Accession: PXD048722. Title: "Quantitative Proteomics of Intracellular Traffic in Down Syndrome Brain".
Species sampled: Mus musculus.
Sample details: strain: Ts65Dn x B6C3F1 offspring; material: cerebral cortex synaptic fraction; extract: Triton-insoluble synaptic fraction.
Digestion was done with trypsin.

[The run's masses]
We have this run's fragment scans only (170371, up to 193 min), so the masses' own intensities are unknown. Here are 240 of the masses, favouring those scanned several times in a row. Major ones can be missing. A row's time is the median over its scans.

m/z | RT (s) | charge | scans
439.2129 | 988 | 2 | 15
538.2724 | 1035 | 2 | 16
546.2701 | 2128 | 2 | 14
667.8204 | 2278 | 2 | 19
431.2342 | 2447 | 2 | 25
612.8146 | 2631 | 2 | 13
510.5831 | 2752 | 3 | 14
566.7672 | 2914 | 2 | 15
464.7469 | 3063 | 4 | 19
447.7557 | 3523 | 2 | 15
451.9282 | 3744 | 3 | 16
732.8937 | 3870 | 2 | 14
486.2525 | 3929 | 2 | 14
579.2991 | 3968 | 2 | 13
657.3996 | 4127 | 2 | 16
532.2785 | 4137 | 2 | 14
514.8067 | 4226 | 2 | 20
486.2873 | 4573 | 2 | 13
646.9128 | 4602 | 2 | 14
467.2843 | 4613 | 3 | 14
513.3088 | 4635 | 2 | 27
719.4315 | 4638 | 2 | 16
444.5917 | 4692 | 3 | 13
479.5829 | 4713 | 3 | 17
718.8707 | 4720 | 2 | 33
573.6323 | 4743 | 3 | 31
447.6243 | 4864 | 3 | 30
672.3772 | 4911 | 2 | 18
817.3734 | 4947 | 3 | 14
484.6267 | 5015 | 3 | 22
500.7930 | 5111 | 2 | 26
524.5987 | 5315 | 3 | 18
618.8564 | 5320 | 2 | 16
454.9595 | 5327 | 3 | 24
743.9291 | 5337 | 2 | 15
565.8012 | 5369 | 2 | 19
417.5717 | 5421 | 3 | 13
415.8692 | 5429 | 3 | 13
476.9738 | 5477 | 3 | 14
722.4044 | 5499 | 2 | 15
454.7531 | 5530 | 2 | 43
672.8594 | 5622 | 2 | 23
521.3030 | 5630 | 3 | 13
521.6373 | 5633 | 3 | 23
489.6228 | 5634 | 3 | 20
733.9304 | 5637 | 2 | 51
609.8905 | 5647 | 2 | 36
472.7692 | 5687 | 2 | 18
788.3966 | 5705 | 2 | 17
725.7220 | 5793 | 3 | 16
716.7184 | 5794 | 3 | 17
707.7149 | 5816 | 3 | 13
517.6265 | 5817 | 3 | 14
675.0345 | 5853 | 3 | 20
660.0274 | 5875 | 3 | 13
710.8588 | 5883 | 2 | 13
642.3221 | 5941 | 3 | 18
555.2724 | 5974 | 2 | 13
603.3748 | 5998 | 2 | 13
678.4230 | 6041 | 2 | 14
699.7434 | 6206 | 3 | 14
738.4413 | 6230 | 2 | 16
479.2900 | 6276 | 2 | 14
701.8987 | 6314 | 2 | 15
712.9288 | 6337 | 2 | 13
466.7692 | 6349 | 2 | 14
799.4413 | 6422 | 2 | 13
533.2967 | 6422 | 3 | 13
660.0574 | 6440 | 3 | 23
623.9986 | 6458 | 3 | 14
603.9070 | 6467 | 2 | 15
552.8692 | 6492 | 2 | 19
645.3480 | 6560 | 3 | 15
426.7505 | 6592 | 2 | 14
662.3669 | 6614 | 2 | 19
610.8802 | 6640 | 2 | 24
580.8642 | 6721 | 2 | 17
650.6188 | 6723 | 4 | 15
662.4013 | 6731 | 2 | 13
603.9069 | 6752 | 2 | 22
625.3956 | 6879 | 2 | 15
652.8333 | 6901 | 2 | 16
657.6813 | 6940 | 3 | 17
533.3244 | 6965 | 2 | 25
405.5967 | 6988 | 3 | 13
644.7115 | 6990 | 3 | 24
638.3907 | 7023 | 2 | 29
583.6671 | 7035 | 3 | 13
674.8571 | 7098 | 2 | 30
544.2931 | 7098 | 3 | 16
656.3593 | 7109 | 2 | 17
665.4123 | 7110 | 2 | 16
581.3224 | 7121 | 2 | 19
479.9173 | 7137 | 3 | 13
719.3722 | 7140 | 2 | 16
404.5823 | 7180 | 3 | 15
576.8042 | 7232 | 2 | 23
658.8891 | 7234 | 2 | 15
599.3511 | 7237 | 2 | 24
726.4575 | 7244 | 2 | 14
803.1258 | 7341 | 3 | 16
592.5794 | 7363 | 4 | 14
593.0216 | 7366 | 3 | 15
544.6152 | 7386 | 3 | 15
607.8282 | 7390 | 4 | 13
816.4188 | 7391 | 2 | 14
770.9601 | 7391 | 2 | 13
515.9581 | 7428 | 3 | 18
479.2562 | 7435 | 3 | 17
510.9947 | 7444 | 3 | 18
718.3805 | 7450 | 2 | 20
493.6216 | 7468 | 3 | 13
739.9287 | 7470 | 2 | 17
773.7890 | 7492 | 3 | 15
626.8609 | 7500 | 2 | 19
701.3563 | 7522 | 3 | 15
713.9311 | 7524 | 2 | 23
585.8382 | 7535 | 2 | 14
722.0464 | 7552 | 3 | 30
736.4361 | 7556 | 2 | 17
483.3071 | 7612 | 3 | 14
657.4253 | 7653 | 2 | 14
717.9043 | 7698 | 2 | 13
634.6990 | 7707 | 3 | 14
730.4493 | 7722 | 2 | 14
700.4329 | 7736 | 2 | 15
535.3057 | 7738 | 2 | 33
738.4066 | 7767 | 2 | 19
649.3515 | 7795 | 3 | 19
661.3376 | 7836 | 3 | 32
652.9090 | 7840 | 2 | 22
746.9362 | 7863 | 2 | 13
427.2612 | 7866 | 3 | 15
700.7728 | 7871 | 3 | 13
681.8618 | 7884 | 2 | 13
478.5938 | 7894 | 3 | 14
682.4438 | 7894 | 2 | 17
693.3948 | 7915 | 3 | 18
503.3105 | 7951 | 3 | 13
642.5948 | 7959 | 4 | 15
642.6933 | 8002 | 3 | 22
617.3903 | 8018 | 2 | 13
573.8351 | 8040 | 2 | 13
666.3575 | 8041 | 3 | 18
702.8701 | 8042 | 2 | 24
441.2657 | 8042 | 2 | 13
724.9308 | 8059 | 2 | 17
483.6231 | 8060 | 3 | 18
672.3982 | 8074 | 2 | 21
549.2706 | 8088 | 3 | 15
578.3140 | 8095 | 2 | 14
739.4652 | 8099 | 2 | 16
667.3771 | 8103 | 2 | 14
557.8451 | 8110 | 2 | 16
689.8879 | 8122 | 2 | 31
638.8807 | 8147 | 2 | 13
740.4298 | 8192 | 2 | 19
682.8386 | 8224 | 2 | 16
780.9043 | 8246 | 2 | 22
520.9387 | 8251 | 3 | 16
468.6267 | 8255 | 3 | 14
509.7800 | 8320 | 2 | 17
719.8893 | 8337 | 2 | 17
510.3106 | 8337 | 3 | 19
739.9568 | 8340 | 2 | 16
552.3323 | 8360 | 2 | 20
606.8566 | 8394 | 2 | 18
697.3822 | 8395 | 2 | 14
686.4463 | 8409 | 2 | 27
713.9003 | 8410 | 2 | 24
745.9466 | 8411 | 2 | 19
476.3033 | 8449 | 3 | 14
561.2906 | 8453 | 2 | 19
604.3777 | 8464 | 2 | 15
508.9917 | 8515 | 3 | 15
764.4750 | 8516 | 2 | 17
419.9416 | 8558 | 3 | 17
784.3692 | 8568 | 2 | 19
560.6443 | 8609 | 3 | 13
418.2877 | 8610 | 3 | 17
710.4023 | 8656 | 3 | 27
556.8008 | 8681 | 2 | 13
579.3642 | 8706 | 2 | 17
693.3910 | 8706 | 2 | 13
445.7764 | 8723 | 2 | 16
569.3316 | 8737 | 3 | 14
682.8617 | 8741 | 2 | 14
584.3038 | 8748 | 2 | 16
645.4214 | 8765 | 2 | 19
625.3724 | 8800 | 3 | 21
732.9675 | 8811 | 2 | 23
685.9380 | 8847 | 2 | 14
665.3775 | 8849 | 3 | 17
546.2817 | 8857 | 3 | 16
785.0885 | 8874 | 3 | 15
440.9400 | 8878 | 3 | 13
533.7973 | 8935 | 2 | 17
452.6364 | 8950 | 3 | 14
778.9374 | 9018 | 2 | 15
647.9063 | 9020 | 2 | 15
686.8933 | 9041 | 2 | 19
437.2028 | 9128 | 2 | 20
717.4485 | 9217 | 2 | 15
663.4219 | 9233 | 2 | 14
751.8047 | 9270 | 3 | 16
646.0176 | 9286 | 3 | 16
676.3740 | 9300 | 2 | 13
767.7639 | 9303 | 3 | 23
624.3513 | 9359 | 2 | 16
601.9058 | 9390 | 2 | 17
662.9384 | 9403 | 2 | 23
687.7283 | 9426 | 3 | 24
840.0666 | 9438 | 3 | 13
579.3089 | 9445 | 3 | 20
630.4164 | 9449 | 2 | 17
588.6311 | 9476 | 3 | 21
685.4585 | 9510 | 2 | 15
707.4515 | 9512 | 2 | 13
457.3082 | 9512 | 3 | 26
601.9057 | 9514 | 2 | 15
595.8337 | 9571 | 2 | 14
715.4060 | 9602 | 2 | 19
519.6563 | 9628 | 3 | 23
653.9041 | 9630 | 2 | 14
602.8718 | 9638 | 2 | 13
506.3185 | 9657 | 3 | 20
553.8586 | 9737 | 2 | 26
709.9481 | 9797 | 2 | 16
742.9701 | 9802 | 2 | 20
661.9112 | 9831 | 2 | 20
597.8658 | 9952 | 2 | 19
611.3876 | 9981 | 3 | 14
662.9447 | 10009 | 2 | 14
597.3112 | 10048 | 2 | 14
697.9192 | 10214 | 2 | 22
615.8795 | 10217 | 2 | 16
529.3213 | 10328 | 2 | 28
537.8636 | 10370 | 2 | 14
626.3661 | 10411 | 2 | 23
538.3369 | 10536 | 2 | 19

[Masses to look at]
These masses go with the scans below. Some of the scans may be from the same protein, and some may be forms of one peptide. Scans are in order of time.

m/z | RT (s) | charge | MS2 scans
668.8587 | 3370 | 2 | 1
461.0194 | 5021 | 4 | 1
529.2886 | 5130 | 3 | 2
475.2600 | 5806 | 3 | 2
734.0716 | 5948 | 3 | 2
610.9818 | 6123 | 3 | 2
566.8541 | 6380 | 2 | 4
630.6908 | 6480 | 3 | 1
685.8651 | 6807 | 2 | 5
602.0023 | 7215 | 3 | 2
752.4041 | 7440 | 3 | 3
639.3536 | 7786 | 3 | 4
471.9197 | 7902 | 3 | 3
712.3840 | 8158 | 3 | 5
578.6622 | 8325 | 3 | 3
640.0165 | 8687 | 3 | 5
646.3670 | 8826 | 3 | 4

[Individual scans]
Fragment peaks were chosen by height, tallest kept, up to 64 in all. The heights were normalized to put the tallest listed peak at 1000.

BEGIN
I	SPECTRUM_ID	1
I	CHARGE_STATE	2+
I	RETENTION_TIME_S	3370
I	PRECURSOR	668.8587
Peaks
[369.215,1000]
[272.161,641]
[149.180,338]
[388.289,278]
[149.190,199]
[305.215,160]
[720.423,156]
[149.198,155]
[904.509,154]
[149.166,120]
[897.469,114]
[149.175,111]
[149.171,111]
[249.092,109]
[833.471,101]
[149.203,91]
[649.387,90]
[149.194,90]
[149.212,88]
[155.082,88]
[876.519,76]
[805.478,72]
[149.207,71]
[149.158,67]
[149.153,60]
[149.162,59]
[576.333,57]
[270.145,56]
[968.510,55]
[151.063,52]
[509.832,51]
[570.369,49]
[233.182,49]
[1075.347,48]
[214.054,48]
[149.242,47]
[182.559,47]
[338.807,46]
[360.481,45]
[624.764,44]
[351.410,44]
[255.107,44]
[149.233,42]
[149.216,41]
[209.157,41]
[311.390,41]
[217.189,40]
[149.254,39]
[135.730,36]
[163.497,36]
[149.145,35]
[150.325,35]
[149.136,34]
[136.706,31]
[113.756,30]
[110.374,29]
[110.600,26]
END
ID: TM(ox)TDK(tmtpro)APPGV (long shot, 25%)
Peak identities:
| m/z | ion |
|---|---|
| 369.215 | y4 |
| 272.161 | y3 |
| 305.215 | intact tag |
| 720.423 | internal TDK(tmtpro)A |
| 904.509 | b6-CH4SO |
| 897.469 | b5 |
| 249.092 | b2 |
| 833.471 | b5-CH4SO |
| 649.387 | internal TDK(tmtpro) |
| 968.510 | b6 |

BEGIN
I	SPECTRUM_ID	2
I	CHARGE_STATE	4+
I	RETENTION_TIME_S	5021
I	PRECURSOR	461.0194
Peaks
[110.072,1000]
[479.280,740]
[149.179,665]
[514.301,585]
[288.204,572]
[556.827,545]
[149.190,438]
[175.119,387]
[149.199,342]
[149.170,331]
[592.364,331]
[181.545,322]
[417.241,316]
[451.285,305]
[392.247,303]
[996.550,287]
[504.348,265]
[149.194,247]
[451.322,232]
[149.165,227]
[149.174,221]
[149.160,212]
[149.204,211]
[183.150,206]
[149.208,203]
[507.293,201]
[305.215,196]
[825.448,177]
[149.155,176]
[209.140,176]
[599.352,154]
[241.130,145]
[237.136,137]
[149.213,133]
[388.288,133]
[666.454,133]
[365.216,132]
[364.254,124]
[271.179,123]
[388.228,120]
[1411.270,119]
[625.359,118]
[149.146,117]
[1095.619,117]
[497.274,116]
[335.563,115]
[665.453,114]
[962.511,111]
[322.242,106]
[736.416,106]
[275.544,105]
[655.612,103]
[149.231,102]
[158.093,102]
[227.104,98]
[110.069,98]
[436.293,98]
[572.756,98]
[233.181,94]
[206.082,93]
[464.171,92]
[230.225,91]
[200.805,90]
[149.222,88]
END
ID: (tmtpro)-SSIHVTRLEPELR (near certain, 99%)
Peak identities:
| m/z | ion |
|---|---|
| 110.072 | immonium H |
| 479.280 | b2 |
| 514.301 | y4 |
| 288.204 | y2 |
| 556.827 | y9++ |
| 175.119 | y1 |
| 592.364 | b3 |
| 451.285 | a2 |
| 392.247 | b1 |
| 996.550 | y8-NH3 |
| 507.293 | y8++ |
| 305.215 | intact tag |
| 209.140 | internal HV-CO |
| 237.136 | internal HV |
| 365.216 | b4++ |
| 364.254 | a1 |
| 271.179 | y2-NH3 |
| 625.359 | y10++ |
| 1095.619 | y9-NH3 |
| 497.274 | y4-NH3 |
| 158.093 | y1-NH3 |
| 227.104 | internal EP |

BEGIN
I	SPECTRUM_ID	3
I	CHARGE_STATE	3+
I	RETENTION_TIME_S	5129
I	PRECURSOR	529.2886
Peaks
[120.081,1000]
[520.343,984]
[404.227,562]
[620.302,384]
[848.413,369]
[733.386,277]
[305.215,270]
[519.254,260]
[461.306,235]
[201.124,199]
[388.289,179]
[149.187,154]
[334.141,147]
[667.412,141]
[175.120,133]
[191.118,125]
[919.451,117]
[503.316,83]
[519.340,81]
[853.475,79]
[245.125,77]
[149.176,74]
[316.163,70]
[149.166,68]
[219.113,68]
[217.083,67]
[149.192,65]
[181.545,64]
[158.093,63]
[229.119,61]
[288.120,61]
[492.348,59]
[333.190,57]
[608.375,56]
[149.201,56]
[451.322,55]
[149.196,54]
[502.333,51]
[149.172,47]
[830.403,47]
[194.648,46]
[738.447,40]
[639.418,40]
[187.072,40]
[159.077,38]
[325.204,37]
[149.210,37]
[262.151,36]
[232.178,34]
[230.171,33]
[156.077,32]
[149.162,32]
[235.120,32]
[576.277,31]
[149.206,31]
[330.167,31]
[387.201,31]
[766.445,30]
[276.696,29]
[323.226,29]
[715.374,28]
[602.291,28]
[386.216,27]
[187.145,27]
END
ID: SK(tmtpro)FADLTDAASR (near certain, 99%)
Peak identities:
| m/z | ion |
|---|---|
| 120.081 | immonium F |
| 520.343 | b2 |
| 404.227 | y4 |
| 620.302 | y6 |
| 848.413 | y8 |
| 733.386 | y7 |
| 305.215 | intact tag |
| 519.254 | y5 |
| 201.124 | internal DL-CO |
| 334.141 | internal FAD |
| 667.412 | b3 |
| 175.120 | y1 |
| 191.118 | internal FA-CO |
| 919.451 | y9 |
| 503.316 | b2-NH3 |
| 853.475 | b5 |
| 245.125 | y2-NH3 |
| 316.163 | y3-NH3 |
| 219.113 | internal FA |
| 217.083 | internal TD |
| 158.093 | y1-NH3 |
| 229.119 | internal DL |
| 288.120 | internal TDA |
| 492.348 | a2 |
| 333.190 | y3 |
| 502.333 | b2-H2O |
| 830.403 | y8-H2O |
| 738.447 | b4 |
| 639.418 | a3 |
| 187.072 | internal AD |
| 159.077 | internal AS |
| 325.204 | b3-H2O++ |
| 262.151 | y2 |
| 330.167 | internal DLT |
| 387.201 | y4-NH3 |
| 766.445 | internal K(tmtpro)FAD |
| 715.374 | y7-H2O |
| 602.291 | y6-H2O |
| 386.216 | y4-H2O |

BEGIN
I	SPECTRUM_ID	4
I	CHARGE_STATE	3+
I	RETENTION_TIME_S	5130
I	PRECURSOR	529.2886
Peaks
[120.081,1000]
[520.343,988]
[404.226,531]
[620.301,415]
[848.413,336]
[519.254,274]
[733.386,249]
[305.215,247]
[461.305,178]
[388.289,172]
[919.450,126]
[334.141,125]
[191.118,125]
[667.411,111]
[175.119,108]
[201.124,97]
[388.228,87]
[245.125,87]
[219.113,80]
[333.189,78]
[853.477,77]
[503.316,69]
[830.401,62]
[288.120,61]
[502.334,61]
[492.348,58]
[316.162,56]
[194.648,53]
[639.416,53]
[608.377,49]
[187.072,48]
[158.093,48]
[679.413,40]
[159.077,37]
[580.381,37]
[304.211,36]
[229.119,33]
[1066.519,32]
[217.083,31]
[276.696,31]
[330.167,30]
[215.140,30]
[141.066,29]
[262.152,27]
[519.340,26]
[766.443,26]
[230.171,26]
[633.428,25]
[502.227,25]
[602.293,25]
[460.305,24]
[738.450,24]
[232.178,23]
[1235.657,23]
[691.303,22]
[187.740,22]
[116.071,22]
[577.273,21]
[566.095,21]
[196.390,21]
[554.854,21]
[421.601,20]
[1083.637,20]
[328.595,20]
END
The same precursor as scan 3 and at about the same time. Shared peaks include scan 3's y2, y3, y4, y5, y6, y7, y8 and y9.
ID: SK(tmtpro)FADLTDAASR (near certain, 99%)
Peak identities:
| m/z | ion |
|---|---|
| 120.081 | immonium F |
| 520.343 | b2 |
| 404.226 | y4 |
| 620.301 | y6 |
| 848.413 | y8 |
| 519.254 | y5 |
| 733.386 | y7 |
| 305.215 | intact tag |
| 919.450 | y9 |
| 334.141 | internal FAD |
| 191.118 | internal FA-CO |
| 667.411 | b3 |
| 175.119 | y1 |
| 201.124 | internal DL-CO |
| 245.125 | y2-NH3 |
| 219.113 | internal FA |
| 333.189 | y3 |
| 853.477 | b5 |
| 503.316 | b2-NH3 |
| 830.401 | y8-H2O |
| 288.120 | internal TDA |
| 502.334 | b2-H2O |
| 492.348 | a2 |
| 316.162 | y3-NH3 |
| 639.416 | a3 |
| 187.072 | internal AD |
| 158.093 | y1-NH3 |
| 159.077 | internal AS |
| 580.381 | internal K(tmtpro)F |
| 229.119 | internal DL |
| 1066.519 | y10 |
| 217.083 | internal TD |
| 330.167 | internal DLT |
| 215.140 | internal LT |
| 141.066 | internal AS-H2O |
| 262.152 | y2 |
| 766.443 | internal K(tmtpro)FAD |
| 502.227 | y5-NH3 |
| 602.293 | y6-H2O |
| 738.450 | b4 |
| 1235.657 | b9-H2O |

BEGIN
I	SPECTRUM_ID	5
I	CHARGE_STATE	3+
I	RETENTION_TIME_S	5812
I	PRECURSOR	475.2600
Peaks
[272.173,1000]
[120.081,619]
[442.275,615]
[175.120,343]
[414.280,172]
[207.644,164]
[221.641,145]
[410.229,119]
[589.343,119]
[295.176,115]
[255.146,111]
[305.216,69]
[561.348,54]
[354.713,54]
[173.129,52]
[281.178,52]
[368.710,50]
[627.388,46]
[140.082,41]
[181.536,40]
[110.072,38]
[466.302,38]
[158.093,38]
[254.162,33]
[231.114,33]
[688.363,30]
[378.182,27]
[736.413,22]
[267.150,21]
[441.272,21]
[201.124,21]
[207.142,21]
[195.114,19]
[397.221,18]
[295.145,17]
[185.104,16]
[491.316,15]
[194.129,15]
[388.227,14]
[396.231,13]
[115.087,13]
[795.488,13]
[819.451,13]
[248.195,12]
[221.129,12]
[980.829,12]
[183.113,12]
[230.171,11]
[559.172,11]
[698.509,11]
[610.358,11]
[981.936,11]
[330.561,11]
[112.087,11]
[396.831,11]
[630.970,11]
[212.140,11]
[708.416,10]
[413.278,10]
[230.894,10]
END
ID: (tmtpro)-HFFTVTDPR (very likely, 95%)
Peak identities:
| m/z | ion |
|---|---|
| 272.173 | y2 |
| 120.081 | immonium F |
| 442.275 | b1 |
| 175.120 | y1 |
| 414.280 | a1 |
| 221.641 | b1++ |
| 410.229 | b4-H2O++ |
| 589.343 | b2 |
| 295.176 | b2++ |
| 255.146 | y2-NH3 |
| 305.216 | intact tag |
| 561.348 | a2 |
| 173.129 | internal TV-CO |
| 368.710 | b3++ |
| 110.072 | immonium H |
| 158.093 | y1-NH3 |
| 254.162 | y2-H2O |
| 688.363 | y6 |
| 736.413 | b3 |
| 267.150 | internal FF-CO |
| 201.124 | internal TV |
| 295.145 | internal FF |
| 819.451 | b4-H2O |
| 183.113 | internal TV-H2O |
| 112.087 | immonium R-NH3 |
| 708.416 | a3 |

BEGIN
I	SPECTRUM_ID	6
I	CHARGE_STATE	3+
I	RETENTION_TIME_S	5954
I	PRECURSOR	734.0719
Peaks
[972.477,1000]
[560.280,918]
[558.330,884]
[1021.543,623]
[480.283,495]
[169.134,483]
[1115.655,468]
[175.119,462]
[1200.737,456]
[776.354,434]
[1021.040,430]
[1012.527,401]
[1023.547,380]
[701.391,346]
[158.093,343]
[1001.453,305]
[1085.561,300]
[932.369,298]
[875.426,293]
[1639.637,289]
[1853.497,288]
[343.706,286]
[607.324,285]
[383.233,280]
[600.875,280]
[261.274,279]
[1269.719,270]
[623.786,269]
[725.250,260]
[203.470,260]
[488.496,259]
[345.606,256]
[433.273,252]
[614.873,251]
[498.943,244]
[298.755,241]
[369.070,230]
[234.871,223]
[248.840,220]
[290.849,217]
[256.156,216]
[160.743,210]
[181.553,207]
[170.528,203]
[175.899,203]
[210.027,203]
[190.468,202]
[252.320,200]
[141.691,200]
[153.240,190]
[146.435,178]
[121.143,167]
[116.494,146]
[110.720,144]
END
ID: (tmtpro)-QRELQVGIPVTDEAGQR (near certain, 99%)
Peak identities:
| m/z | ion |
|---|---|
| 972.477 | y9 |
| 560.280 | y5 |
| 558.330 | b7++ |
| 480.283 | b5++ |
| 1115.655 | b7 |
| 175.119 | y1 |
| 776.354 | y7 |
| 701.391 | b3-NH3 |
| 158.093 | y1-NH3 |
| 1085.561 | y10 |
| 875.426 | y8 |
| 433.273 | b1 |
| 614.873 | b8++ |

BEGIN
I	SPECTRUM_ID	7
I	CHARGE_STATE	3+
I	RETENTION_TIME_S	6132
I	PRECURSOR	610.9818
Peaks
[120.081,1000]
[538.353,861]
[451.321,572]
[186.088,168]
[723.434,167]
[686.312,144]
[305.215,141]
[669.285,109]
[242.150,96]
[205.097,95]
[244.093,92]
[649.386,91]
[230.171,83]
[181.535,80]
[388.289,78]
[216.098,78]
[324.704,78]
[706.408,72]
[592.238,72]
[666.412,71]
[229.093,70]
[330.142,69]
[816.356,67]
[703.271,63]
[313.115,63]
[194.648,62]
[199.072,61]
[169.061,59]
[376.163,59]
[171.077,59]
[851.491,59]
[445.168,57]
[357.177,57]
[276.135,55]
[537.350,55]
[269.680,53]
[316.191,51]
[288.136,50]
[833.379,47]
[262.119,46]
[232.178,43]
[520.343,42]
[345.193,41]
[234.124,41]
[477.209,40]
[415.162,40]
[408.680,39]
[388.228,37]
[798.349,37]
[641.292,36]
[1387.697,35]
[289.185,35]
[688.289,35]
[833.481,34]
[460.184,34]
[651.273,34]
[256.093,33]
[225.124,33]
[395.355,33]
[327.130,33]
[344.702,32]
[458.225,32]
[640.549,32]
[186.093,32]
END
ID: LQDTNNFFGAGQSK(tmtpro) (near certain, 99%)
Peak identities:
| m/z | ion |
|---|---|
| 120.081 | immonium F |
| 538.353 | y2 |
| 451.321 | y1 |
| 186.088 | internal GQ |
| 723.434 | y4 |
| 686.312 | b6 |
| 305.215 | intact tag |
| 669.285 | b6-NH3 |
| 242.150 | b2 |
| 205.097 | internal FG |
| 244.093 | internal QD |
| 649.386 | y3-NH3 |
| 216.098 | internal TN |
| 324.704 | y3-H2O++ |
| 706.408 | y4-NH3 |
| 666.412 | y3 |
| 229.093 | internal NN |
| 330.142 | internal TNN |
| 816.356 | b7-NH3 |
| 376.163 | internal NNF |
| 851.491 | y6 |
| 445.168 | internal DTNN |
| 357.177 | b3 |
| 276.135 | internal FGA |
| 269.680 | y2++ |
| 833.379 | b7 |
| 262.119 | internal NF |
| 520.343 | y2-H2O |
| 234.124 | internal NF-CO |
| 477.209 | internal TNNF |
| 833.481 | y6-H2O |
| 225.124 | b2-NH3 |
| 458.225 | b4 |

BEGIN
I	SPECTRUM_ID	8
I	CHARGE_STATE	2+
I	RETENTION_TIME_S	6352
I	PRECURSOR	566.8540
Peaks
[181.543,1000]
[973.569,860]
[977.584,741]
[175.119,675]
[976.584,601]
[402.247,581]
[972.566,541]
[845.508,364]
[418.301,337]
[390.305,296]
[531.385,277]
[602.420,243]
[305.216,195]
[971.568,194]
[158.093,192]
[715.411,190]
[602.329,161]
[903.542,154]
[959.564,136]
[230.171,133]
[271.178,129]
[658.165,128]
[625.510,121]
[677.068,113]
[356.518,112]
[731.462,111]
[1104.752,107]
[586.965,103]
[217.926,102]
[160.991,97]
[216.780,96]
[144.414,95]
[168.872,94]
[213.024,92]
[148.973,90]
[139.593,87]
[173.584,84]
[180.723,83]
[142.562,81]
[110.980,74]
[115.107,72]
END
ID: (tmtpro)-ILAEGGIR (very likely, 95%)
Peak identities:
| m/z | ion |
|---|---|
| 175.119 | y1 |
| 402.247 | y4 |
| 845.508 | b6 |
| 418.301 | b1 |
| 390.305 | a1 |
| 531.385 | b2 |
| 602.420 | b3 |
| 305.216 | intact tag |
| 158.093 | y1-NH3 |
| 715.411 | y7 |
| 602.329 | y6 |
| 271.178 | y2-NH3 |
| 731.462 | b4 |

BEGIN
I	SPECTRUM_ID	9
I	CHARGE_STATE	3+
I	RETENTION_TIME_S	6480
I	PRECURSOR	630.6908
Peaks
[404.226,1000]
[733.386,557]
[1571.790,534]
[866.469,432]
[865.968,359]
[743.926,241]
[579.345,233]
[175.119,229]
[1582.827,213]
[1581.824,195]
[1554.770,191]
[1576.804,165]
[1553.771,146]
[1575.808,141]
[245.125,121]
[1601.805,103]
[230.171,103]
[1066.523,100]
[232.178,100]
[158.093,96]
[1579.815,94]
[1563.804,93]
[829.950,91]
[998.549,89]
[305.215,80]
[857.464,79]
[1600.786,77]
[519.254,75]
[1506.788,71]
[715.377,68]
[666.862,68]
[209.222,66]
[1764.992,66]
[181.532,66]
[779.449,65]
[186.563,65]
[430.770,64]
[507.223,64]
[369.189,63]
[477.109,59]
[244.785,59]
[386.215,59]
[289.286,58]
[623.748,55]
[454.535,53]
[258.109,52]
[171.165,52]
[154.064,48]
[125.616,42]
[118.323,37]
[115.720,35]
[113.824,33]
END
Against scan 3, this peptide measures about 304.21 Da heavier. The peaks in common include that scan's y1, y4, y5 and y7.
ID: (tmtpro)-SK(tmtpro)FADLTDAASR (near certain, 99%)
Peak identities:
| m/z | ion |
|---|---|
| 404.226 | y4 |
| 733.386 | y7 |
| 743.926 | b8++ |
| 579.345 | b5++ |
| 175.119 | y1 |
| 245.125 | y2-NH3 |
| 1066.523 | y10 |
| 158.093 | y1-NH3 |
| 305.215 | intact tag |
| 519.254 | y5 |
| 715.377 | y7-H2O |
| 779.449 | b9++ |
| 386.215 | y4-H2O |
| 258.109 | internal DAA |

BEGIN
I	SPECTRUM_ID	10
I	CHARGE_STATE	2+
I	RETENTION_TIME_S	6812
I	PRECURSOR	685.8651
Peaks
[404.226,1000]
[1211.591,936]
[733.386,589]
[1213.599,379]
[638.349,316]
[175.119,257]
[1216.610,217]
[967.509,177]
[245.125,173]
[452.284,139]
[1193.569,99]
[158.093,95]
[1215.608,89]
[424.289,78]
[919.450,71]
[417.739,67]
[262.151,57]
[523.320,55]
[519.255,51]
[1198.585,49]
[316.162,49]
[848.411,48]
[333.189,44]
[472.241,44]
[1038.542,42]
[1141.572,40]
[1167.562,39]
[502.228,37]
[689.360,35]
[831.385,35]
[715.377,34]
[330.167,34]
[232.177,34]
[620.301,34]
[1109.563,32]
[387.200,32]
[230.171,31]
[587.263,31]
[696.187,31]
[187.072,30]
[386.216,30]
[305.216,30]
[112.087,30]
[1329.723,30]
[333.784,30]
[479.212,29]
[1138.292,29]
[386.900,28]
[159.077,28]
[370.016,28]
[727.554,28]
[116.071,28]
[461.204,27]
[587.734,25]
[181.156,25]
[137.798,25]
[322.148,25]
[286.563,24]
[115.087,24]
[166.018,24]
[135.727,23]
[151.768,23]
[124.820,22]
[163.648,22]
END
Compared with scan 3, this peptide measures about 215.13 Da lighter. The peaks in common include that scan's y2, y3, y4, y5, y6, y7, y8 and y9. Moved by the same mass: that scan's b3 to 452.284 (b1 here), b4 to 523.320 (b2 here), b5 to 638.349 (b3 here).
ID: (tmtpro)-FADLTDAASR (near certain, 99%)
Peak identities:
| m/z | ion |
|---|---|
| 404.226 | y4 |
| 733.386 | y7 |
| 638.349 | b3 |
| 175.119 | y1 |
| 967.509 | b6 |
| 245.125 | y2-NH3 |
| 452.284 | b1 |
| 158.093 | y1-NH3 |
| 424.289 | a1 |
| 919.450 | y9 |
| 262.151 | y2 |
| 523.320 | b2 |
| 519.255 | y5 |
| 316.162 | y3-NH3 |
| 848.411 | y8 |
| 333.189 | y3 |
| 1038.542 | b7 |
| 502.228 | y5-NH3 |
| 831.385 | y8-NH3 |
| 715.377 | y7-H2O |
| 330.167 | internal DLT |
| 620.301 | y6 |
| 387.200 | y4-NH3 |
| 187.072 | internal AD |
| 386.216 | y4-H2O |
| 305.216 | intact tag |
| 112.087 | immonium R-NH3 |
| 159.077 | internal AS |

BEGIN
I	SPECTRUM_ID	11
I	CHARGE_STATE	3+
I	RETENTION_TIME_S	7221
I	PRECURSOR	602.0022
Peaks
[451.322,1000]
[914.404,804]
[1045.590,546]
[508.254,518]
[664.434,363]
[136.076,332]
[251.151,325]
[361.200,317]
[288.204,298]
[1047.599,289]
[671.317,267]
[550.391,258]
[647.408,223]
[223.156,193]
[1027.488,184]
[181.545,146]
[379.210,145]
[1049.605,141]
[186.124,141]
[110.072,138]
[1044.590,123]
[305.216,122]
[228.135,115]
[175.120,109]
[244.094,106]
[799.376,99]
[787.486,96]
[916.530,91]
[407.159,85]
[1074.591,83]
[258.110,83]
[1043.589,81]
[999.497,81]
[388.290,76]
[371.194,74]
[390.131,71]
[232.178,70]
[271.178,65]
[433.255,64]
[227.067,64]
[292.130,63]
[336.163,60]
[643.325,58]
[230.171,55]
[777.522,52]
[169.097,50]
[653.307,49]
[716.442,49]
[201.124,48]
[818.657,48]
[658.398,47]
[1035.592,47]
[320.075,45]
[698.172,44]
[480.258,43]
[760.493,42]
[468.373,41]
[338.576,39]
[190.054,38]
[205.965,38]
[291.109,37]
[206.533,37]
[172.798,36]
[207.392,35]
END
ID: HLQEYQDLLNVK(tmtpro) (near certain, 99%)
Peak identities:
| m/z | ion |
|---|---|
| 451.322 | y1 |
| 914.404 | b7 |
| 508.254 | b4 |
| 664.434 | y3 |
| 136.076 | immonium Y |
| 251.151 | b2 |
| 361.200 | b3-H2O |
| 671.317 | b5 |
| 550.391 | y2 |
| 647.408 | y3-NH3 |
| 223.156 | a2 |
| 1027.488 | b8 |
| 379.210 | b3 |
| 110.072 | immonium H |
| 305.216 | intact tag |
| 228.135 | internal LN |
| 244.094 | internal QD |
| 799.376 | b6 |
| 407.159 | internal YQD |
| 258.110 | internal QE |
| 999.497 | a8 |
| 371.194 | internal LQE |
| 292.130 | internal YQ |
| 336.163 | b5++ |
| 643.325 | a5 |
| 777.522 | y4 |
| 653.307 | b5-H2O |
| 480.258 | a4 |
| 760.493 | y4-NH3 |

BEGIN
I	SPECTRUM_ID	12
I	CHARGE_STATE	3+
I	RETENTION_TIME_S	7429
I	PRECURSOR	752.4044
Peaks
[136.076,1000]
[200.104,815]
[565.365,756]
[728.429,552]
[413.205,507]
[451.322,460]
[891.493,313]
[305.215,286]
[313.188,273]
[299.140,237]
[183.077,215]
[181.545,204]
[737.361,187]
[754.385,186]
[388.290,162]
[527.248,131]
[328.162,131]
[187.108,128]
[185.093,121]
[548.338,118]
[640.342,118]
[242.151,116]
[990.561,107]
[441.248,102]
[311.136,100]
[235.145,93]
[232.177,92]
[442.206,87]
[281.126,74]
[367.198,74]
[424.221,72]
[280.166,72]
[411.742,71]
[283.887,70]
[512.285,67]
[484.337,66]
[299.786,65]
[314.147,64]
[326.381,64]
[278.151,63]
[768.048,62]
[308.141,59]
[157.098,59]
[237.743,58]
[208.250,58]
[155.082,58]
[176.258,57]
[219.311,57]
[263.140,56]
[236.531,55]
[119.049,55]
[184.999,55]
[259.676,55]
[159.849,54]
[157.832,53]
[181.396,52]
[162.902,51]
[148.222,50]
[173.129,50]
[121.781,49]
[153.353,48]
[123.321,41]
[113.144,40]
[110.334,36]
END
ID: AQIQAQNPSIDVVYYNK(tmtpro) (near certain, 99%)
Peak identities:
| m/z | ion |
|---|---|
| 136.076 | immonium Y |
| 200.104 | b2 |
| 565.365 | y2 |
| 728.429 | y3 |
| 413.205 | internal PSID |
| 451.322 | y1 |
| 891.493 | y4 |
| 305.215 | intact tag |
| 313.188 | b3 |
| 183.077 | b2-NH3 |
| 737.361 | b7-NH3 |
| 754.385 | b7 |
| 328.162 | internal QAQ |
| 185.093 | internal PS |
| 548.338 | y2-NH3 |
| 640.342 | b6 |
| 242.151 | internal QI |
| 990.561 | y5 |
| 441.248 | b4 |
| 235.145 | internal VY-CO |
| 442.206 | internal QAQN |
| 424.221 | b4-NH3 |
| 512.285 | b5 |
| 314.147 | internal AQN |
| 157.098 | internal PS-CO |
| 263.140 | internal VY |

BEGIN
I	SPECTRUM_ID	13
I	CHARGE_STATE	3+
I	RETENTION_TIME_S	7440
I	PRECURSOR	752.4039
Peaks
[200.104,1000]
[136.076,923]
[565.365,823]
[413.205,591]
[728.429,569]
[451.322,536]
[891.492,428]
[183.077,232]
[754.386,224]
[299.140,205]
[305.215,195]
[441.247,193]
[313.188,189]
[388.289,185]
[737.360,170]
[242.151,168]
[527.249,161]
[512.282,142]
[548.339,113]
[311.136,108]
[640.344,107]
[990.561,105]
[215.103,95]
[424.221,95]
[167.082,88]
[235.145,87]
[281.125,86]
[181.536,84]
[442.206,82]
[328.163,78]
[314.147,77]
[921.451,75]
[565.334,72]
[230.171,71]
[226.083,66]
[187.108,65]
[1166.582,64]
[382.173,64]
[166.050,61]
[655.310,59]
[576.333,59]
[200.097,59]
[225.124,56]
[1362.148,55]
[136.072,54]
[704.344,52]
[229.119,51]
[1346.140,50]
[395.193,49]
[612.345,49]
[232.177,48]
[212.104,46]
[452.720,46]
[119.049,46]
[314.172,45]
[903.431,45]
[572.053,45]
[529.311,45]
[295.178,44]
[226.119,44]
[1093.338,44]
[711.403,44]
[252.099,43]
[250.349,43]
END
Same precursor as scan 12 and at about the same time. Shared peaks include that scan's b5, b6, b7, y1, y2, y3, y4 and y5.
ID: AQIQAQNPSIDVVYYNK(tmtpro) (near certain, 99%)
Peak identities:
| m/z | ion |
|---|---|
| 200.104 | b2 |
| 136.076 | immonium Y |
| 565.365 | y2 |
| 413.205 | internal PSID |
| 728.429 | y3 |
| 451.322 | y1 |
| 891.492 | y4 |
| 183.077 | b2-NH3 |
| 754.386 | b7 |
| 305.215 | intact tag |
| 441.247 | b4 |
| 313.188 | b3 |
| 737.360 | b7-NH3 |
| 242.151 | internal QI |
| 512.282 | b5 |
| 548.339 | y2-NH3 |
| 640.344 | b6 |
| 990.561 | y5 |
| 215.103 | internal DV |
| 424.221 | b4-NH3 |
| 442.206 | internal QAQN |
| 328.163 | internal QAQ |
| 314.147 | internal AQN |
| 921.451 | b9-NH3 |
| 187.108 | internal DV-CO |
| 1166.582 | b11 |
| 229.119 | internal ID |
| 612.345 | a6 |
| 212.104 | internal NP |
| 314.172 | internal DVV |
| 295.178 | b3-H2O |
| 711.403 | y3-NH3 |

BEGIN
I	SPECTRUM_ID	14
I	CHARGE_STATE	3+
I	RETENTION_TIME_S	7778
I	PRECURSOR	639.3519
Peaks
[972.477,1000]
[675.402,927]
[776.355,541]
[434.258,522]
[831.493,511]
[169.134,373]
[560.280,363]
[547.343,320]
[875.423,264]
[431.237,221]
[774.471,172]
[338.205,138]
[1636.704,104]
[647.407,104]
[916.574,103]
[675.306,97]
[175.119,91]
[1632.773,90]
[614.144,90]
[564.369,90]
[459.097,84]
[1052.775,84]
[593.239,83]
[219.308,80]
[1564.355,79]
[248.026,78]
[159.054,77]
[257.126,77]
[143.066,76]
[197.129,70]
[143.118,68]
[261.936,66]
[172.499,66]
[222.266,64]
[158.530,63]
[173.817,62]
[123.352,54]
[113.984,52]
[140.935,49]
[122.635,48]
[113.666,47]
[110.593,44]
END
Against scan 6, this peptide measures about 284.16 Da lighter. Shared peaks include that scan's y1, y5, y7, y8 and y9. Shifted by that mass: that scan's b7 to 831.493 (b5 here).
ID: (tmtpro)-ELQVGIPVTDEAGQR (near certain, 99%)
Peak identities:
| m/z | ion |
|---|---|
| 972.477 | y9 |
| 675.402 | b3 |
| 776.355 | y7 |
| 434.258 | b1 |
| 831.493 | b5 |
| 169.134 | internal PV-CO |
| 560.280 | y5 |
| 547.343 | b2 |
| 875.423 | y8 |
| 431.237 | y4 |
| 774.471 | b4 |
| 647.407 | a3 |
| 675.306 | y6 |
| 175.119 | y1 |
| 257.126 | internal AGQ |
| 197.129 | internal PV |

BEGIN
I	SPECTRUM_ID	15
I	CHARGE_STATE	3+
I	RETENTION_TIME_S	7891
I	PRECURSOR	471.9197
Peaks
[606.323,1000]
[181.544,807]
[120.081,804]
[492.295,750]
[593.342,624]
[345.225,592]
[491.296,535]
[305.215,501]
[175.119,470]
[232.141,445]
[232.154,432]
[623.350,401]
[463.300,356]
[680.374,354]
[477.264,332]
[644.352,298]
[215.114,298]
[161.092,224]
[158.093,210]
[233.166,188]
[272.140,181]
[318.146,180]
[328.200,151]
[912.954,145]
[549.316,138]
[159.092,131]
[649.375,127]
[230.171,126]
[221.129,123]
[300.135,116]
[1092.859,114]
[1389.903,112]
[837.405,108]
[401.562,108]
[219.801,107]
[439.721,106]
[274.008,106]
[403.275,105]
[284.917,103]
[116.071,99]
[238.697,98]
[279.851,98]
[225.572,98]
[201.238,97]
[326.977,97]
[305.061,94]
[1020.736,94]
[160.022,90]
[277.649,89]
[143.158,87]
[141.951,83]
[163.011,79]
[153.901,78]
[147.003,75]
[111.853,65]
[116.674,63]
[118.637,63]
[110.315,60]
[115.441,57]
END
ID: (tmtpro)-WDQSTFLGR (likely, 65%); or (tmtpro)-WDQSTFIGR (long shot, 35%)
I/L variants: identical fragment masses.
Peak identities, assuming the first:
| m/z | ion |
|---|---|
| 606.323 | b2 |
| 120.081 | immonium F |
| 492.295 | y4 |
| 593.342 | y5 |
| 345.225 | y3 |
| 491.296 | b1 |
| 305.215 | intact tag |
| 175.119 | y1 |
| 232.141 | y2 |
| 463.300 | a1 |
| 680.374 | y6 |
| 215.114 | y2-NH3 |
| 158.093 | y1-NH3 |
| 328.200 | y3-NH3 |
| 159.092 | immonium W |

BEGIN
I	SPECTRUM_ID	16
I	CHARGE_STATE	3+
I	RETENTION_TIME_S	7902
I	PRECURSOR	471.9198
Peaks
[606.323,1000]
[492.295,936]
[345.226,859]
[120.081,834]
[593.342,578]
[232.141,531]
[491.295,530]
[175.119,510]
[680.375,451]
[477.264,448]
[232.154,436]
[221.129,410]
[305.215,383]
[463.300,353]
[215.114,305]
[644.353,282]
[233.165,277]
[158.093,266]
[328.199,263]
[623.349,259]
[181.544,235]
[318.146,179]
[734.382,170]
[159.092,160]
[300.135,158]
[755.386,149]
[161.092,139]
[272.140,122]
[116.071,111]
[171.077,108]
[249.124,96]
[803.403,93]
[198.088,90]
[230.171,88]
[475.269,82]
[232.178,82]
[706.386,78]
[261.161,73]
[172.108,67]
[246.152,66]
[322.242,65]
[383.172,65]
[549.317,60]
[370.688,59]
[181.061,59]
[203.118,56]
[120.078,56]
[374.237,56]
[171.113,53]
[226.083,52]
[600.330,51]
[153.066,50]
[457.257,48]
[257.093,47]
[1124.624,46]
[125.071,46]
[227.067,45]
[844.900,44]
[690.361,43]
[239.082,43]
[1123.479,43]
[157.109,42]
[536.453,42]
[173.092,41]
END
ID: (tmtpro)-WDQSTFLGR (likely, 65%); or (tmtpro)-WDQSTFIGR (long shot, 35%)
I/L variants: identical fragment masses.
Peak identities, assuming the first:
| m/z | ion |
|---|---|
| 606.323 | b2 |
| 492.295 | y4 |
| 345.226 | y3 |
| 120.081 | immonium F |
| 593.342 | y5 |
| 232.141 | y2 |
| 491.295 | b1 |
| 175.119 | y1 |
| 680.375 | y6 |
| 221.129 | internal TF-CO |
| 305.215 | intact tag |
| 463.300 | a1 |
| 215.114 | y2-NH3 |
| 233.165 | internal FL-CO |
| 158.093 | y1-NH3 |
| 328.199 | y3-NH3 |
| 734.382 | b3 |
| 159.092 | immonium W |
| 249.124 | internal TF |
| 803.403 | b4-H2O |
| 475.269 | y4-NH3 |
| 706.386 | a3 |
| 261.161 | internal FL |
| 171.113 | internal LG |
| 157.109 | y1-H2O |

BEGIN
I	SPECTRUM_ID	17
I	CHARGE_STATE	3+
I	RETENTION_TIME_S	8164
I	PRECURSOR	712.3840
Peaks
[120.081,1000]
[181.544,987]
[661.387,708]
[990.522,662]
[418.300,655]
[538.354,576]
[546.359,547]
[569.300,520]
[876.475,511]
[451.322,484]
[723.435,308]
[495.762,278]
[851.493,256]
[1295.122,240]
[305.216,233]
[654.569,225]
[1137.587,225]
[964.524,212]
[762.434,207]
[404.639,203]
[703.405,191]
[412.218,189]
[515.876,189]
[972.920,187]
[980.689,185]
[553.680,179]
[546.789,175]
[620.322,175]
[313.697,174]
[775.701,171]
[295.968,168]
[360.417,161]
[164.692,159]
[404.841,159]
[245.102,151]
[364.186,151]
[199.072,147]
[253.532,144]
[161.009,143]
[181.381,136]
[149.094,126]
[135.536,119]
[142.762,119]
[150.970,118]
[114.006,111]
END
Compared with scan 7, this peptide measures about 304.21 Da heavier. The peaks in common include that scan's y1, y2, y4 and y6. Moved by the same mass: that scan's b2 to 546.359, b3 to 661.387, b4 to 762.434, b6 to 990.522, b7 to 1137.587.
ID: (tmtpro)-LQDTNNFFGAGQSK(tmtpro) (near certain, 99%)
Peak identities:
| m/z | ion |
|---|---|
| 120.081 | immonium F |
| 661.387 | b3 |
| 990.522 | b6 |
| 418.300 | b1 |
| 538.354 | y2 |
| 546.359 | b2 |
| 876.475 | b5 |
| 451.322 | y1 |
| 723.435 | y4 |
| 851.493 | y6 |
| 305.216 | intact tag |
| 1137.587 | b7 |
| 762.434 | b4 |

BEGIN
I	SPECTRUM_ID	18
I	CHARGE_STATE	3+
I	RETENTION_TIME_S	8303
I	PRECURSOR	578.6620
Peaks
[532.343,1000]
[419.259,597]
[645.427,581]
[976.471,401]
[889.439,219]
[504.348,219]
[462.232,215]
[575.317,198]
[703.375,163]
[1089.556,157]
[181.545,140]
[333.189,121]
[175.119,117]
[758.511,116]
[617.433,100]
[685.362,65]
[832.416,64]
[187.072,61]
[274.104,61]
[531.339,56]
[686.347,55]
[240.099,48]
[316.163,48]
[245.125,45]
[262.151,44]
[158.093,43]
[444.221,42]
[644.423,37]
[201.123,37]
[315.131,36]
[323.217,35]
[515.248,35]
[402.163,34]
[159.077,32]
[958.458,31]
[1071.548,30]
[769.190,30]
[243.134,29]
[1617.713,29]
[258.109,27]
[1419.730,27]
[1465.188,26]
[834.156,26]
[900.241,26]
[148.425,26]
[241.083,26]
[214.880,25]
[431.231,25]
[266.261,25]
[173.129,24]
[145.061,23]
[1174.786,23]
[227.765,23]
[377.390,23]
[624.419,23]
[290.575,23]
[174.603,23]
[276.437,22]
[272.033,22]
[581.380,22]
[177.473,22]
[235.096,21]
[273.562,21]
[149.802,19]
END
ID: (tmtpro)-NLLLSGEQLEASR (near certain, 99%)
Peak identities:
| m/z | ion |
|---|---|
| 532.343 | b2 |
| 419.259 | b1 |
| 645.427 | b3 |
| 976.471 | y9 |
| 889.439 | y8 |
| 504.348 | a2 |
| 462.232 | y4 |
| 575.317 | y5 |
| 703.375 | y6 |
| 1089.556 | y10 |
| 333.189 | y3 |
| 175.119 | y1 |
| 758.511 | b4 |
| 617.433 | a3 |
| 685.362 | y6-H2O |
| 832.416 | y7 |
| 187.072 | internal GE |
| 274.104 | internal SGE |
| 686.347 | y6-NH3 |
| 240.099 | internal EQ-H2O |
| 316.163 | y3-NH3 |
| 245.125 | y2-NH3 |
| 262.151 | y2 |
| 158.093 | y1-NH3 |
| 444.221 | y4-H2O |
| 201.123 | internal LS |
| 315.131 | internal GEQ |
| 402.163 | internal SGEQ |
| 159.077 | internal AS |
| 958.458 | y9-H2O |
| 1071.548 | y10-H2O |
| 243.134 | internal LE |
| 258.109 | internal EQ |
| 173.129 | internal LS-CO |
| 145.061 | internal SG |

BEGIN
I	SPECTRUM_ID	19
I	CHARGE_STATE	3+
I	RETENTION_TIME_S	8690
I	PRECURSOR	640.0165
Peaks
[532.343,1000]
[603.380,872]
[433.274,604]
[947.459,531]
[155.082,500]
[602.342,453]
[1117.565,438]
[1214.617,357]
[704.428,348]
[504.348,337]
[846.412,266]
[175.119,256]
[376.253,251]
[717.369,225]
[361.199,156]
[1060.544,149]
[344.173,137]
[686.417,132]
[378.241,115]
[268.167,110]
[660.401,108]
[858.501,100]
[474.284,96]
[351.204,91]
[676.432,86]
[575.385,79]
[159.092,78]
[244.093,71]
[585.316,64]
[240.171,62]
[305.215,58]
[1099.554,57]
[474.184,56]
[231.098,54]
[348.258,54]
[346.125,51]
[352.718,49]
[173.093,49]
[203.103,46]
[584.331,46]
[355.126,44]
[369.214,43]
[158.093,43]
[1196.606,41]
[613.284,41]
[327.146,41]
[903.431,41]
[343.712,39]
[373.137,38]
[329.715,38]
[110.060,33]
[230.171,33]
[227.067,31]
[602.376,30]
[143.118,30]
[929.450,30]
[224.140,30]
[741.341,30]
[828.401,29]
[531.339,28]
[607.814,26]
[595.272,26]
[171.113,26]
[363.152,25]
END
ID: (tmtpro)-AGVATPGLTEDQLWR (near certain, 99%)
Peak identities:
| m/z | ion |
|---|---|
| 532.343 | b3 |
| 603.380 | b4 |
| 433.274 | b2 |
| 947.459 | y7 |
| 155.082 | internal PG |
| 602.342 | y4 |
| 1117.565 | y9 |
| 1214.617 | y10 |
| 704.428 | b5 |
| 504.348 | a3 |
| 846.412 | y6 |
| 175.119 | y1 |
| 376.253 | b1 |
| 717.369 | y5 |
| 361.199 | y2 |
| 1060.544 | y8 |
| 344.173 | y2-NH3 |
| 686.417 | b5-H2O |
| 268.167 | internal PGL |
| 858.501 | b7 |
| 474.284 | y3 |
| 676.432 | a5 |
| 575.385 | a4 |
| 159.092 | immonium W |
| 244.093 | internal DQ |
| 585.316 | y4-NH3 |
| 305.215 | intact tag |
| 1099.554 | y9-H2O |
| 474.184 | internal TEDQ |
| 231.098 | internal TE |
| 348.258 | a1 |
| 346.125 | internal TED |
| 173.093 | internal AT |
| 203.103 | internal TE-CO |
| 584.331 | y4-H2O |
| 355.126 | internal EDQ-H2O |
| 369.214 | internal VATP |
| 158.093 | y1-NH3 |
| 1196.606 | y10-H2O |
| 613.284 | internal PGLTED |
| 373.137 | internal EDQ |
| 143.118 | internal VA-CO |
| 929.450 | y7-H2O |
| 828.401 | y6-H2O |
| 607.814 | y10++ |
| 171.113 | internal VA |

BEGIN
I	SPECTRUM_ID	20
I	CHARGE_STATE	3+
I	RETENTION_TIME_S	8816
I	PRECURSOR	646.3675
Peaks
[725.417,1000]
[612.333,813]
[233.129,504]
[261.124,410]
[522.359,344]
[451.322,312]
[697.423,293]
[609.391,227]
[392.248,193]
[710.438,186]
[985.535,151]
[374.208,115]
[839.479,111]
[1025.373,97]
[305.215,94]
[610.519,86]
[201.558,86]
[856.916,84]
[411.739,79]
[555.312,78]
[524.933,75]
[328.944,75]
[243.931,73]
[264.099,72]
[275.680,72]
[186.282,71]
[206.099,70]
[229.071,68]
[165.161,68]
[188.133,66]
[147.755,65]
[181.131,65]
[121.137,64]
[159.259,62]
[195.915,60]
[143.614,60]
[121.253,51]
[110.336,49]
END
ID: (tmtpro)-SYGIPYIETSAK(tmtpro) (near certain, 99%)
Peak identities:
| m/z | ion |
|---|---|
| 725.417 | b4 |
| 612.333 | b3 |
| 233.129 | internal PY-CO |
| 261.124 | internal PY |
| 522.359 | y2 |
| 451.322 | y1 |
| 697.423 | a4 |
| 609.391 | y3 |
| 392.248 | b1 |
| 710.438 | y4 |
| 985.535 | b6 |
| 374.208 | internal IPY |
| 839.479 | y5 |
| 305.215 | intact tag |
| 555.312 | b2 |

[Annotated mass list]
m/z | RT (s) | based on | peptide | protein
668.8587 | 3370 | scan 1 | TM(ox)TDK(tmtpro)APPGV (only a guess) | Camk2n1, if the peptide is right
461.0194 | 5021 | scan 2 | (tmtpro)-SSIHVTRLEPELR | Sfxn3
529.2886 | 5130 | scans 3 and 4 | SK(tmtpro)FADLTDAASR | Gfap
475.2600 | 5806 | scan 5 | (tmtpro)-HFFTVTDPR | Sfxn3 (or a close relative)
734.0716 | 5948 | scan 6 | (tmtpro)-QRELQVGIPVTDEAGQR | Sfxn3
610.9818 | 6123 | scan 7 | LQDTNNFFGAGQSK(tmtpro) | Camk2n1
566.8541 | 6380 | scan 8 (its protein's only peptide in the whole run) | (tmtpro)-ILAEGGIR | Slc25a27 (rests on one peptide)
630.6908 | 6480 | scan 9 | (tmtpro)-SK(tmtpro)FADLTDAASR | Gfap
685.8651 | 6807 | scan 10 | (tmtpro)-FADLTDAASR | Gfap
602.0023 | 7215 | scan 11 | HLQEYQDLLNVK(tmtpro) | Gfap
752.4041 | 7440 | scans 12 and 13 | AQIQAQNPSIDVVYYNK(tmtpro) | Sfxn3
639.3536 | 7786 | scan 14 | (tmtpro)-ELQVGIPVTDEAGQR | Sfxn3
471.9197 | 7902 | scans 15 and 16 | (tmtpro)-WDQSTFLGR (I or L uncertain) | Sfxn3 (or a close relative)
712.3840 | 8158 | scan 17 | (tmtpro)-LQDTNNFFGAGQSK(tmtpro) | Camk2n1
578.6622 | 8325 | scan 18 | (tmtpro)-NLLLSGEQLEASR | Sfxn3
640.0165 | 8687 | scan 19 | (tmtpro)-AGVATPGLTEDQLWR | Sfxn3
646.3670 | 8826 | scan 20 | (tmtpro)-SYGIPYIETSAK(tmtpro) | Hras

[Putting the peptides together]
- Scans 2, 5, 6, 12, 13, 14, 15, 16, 18 and 19: 8 peptides of Sideroflexin-3 (Sfxn3, Q91V61). These scans cover residues 15-23, 26-47, 55-69, 197-213 and 290-319 of its 321 residues. 2 of the peptides could also come from a close relative.
- Scans 3, 4, 9, 10 and 11: 3 peptides of Glial fibrillary acidic protein (Gfap, P03995). These scans cover residues 256-267 and 342-353 of its 430 residues.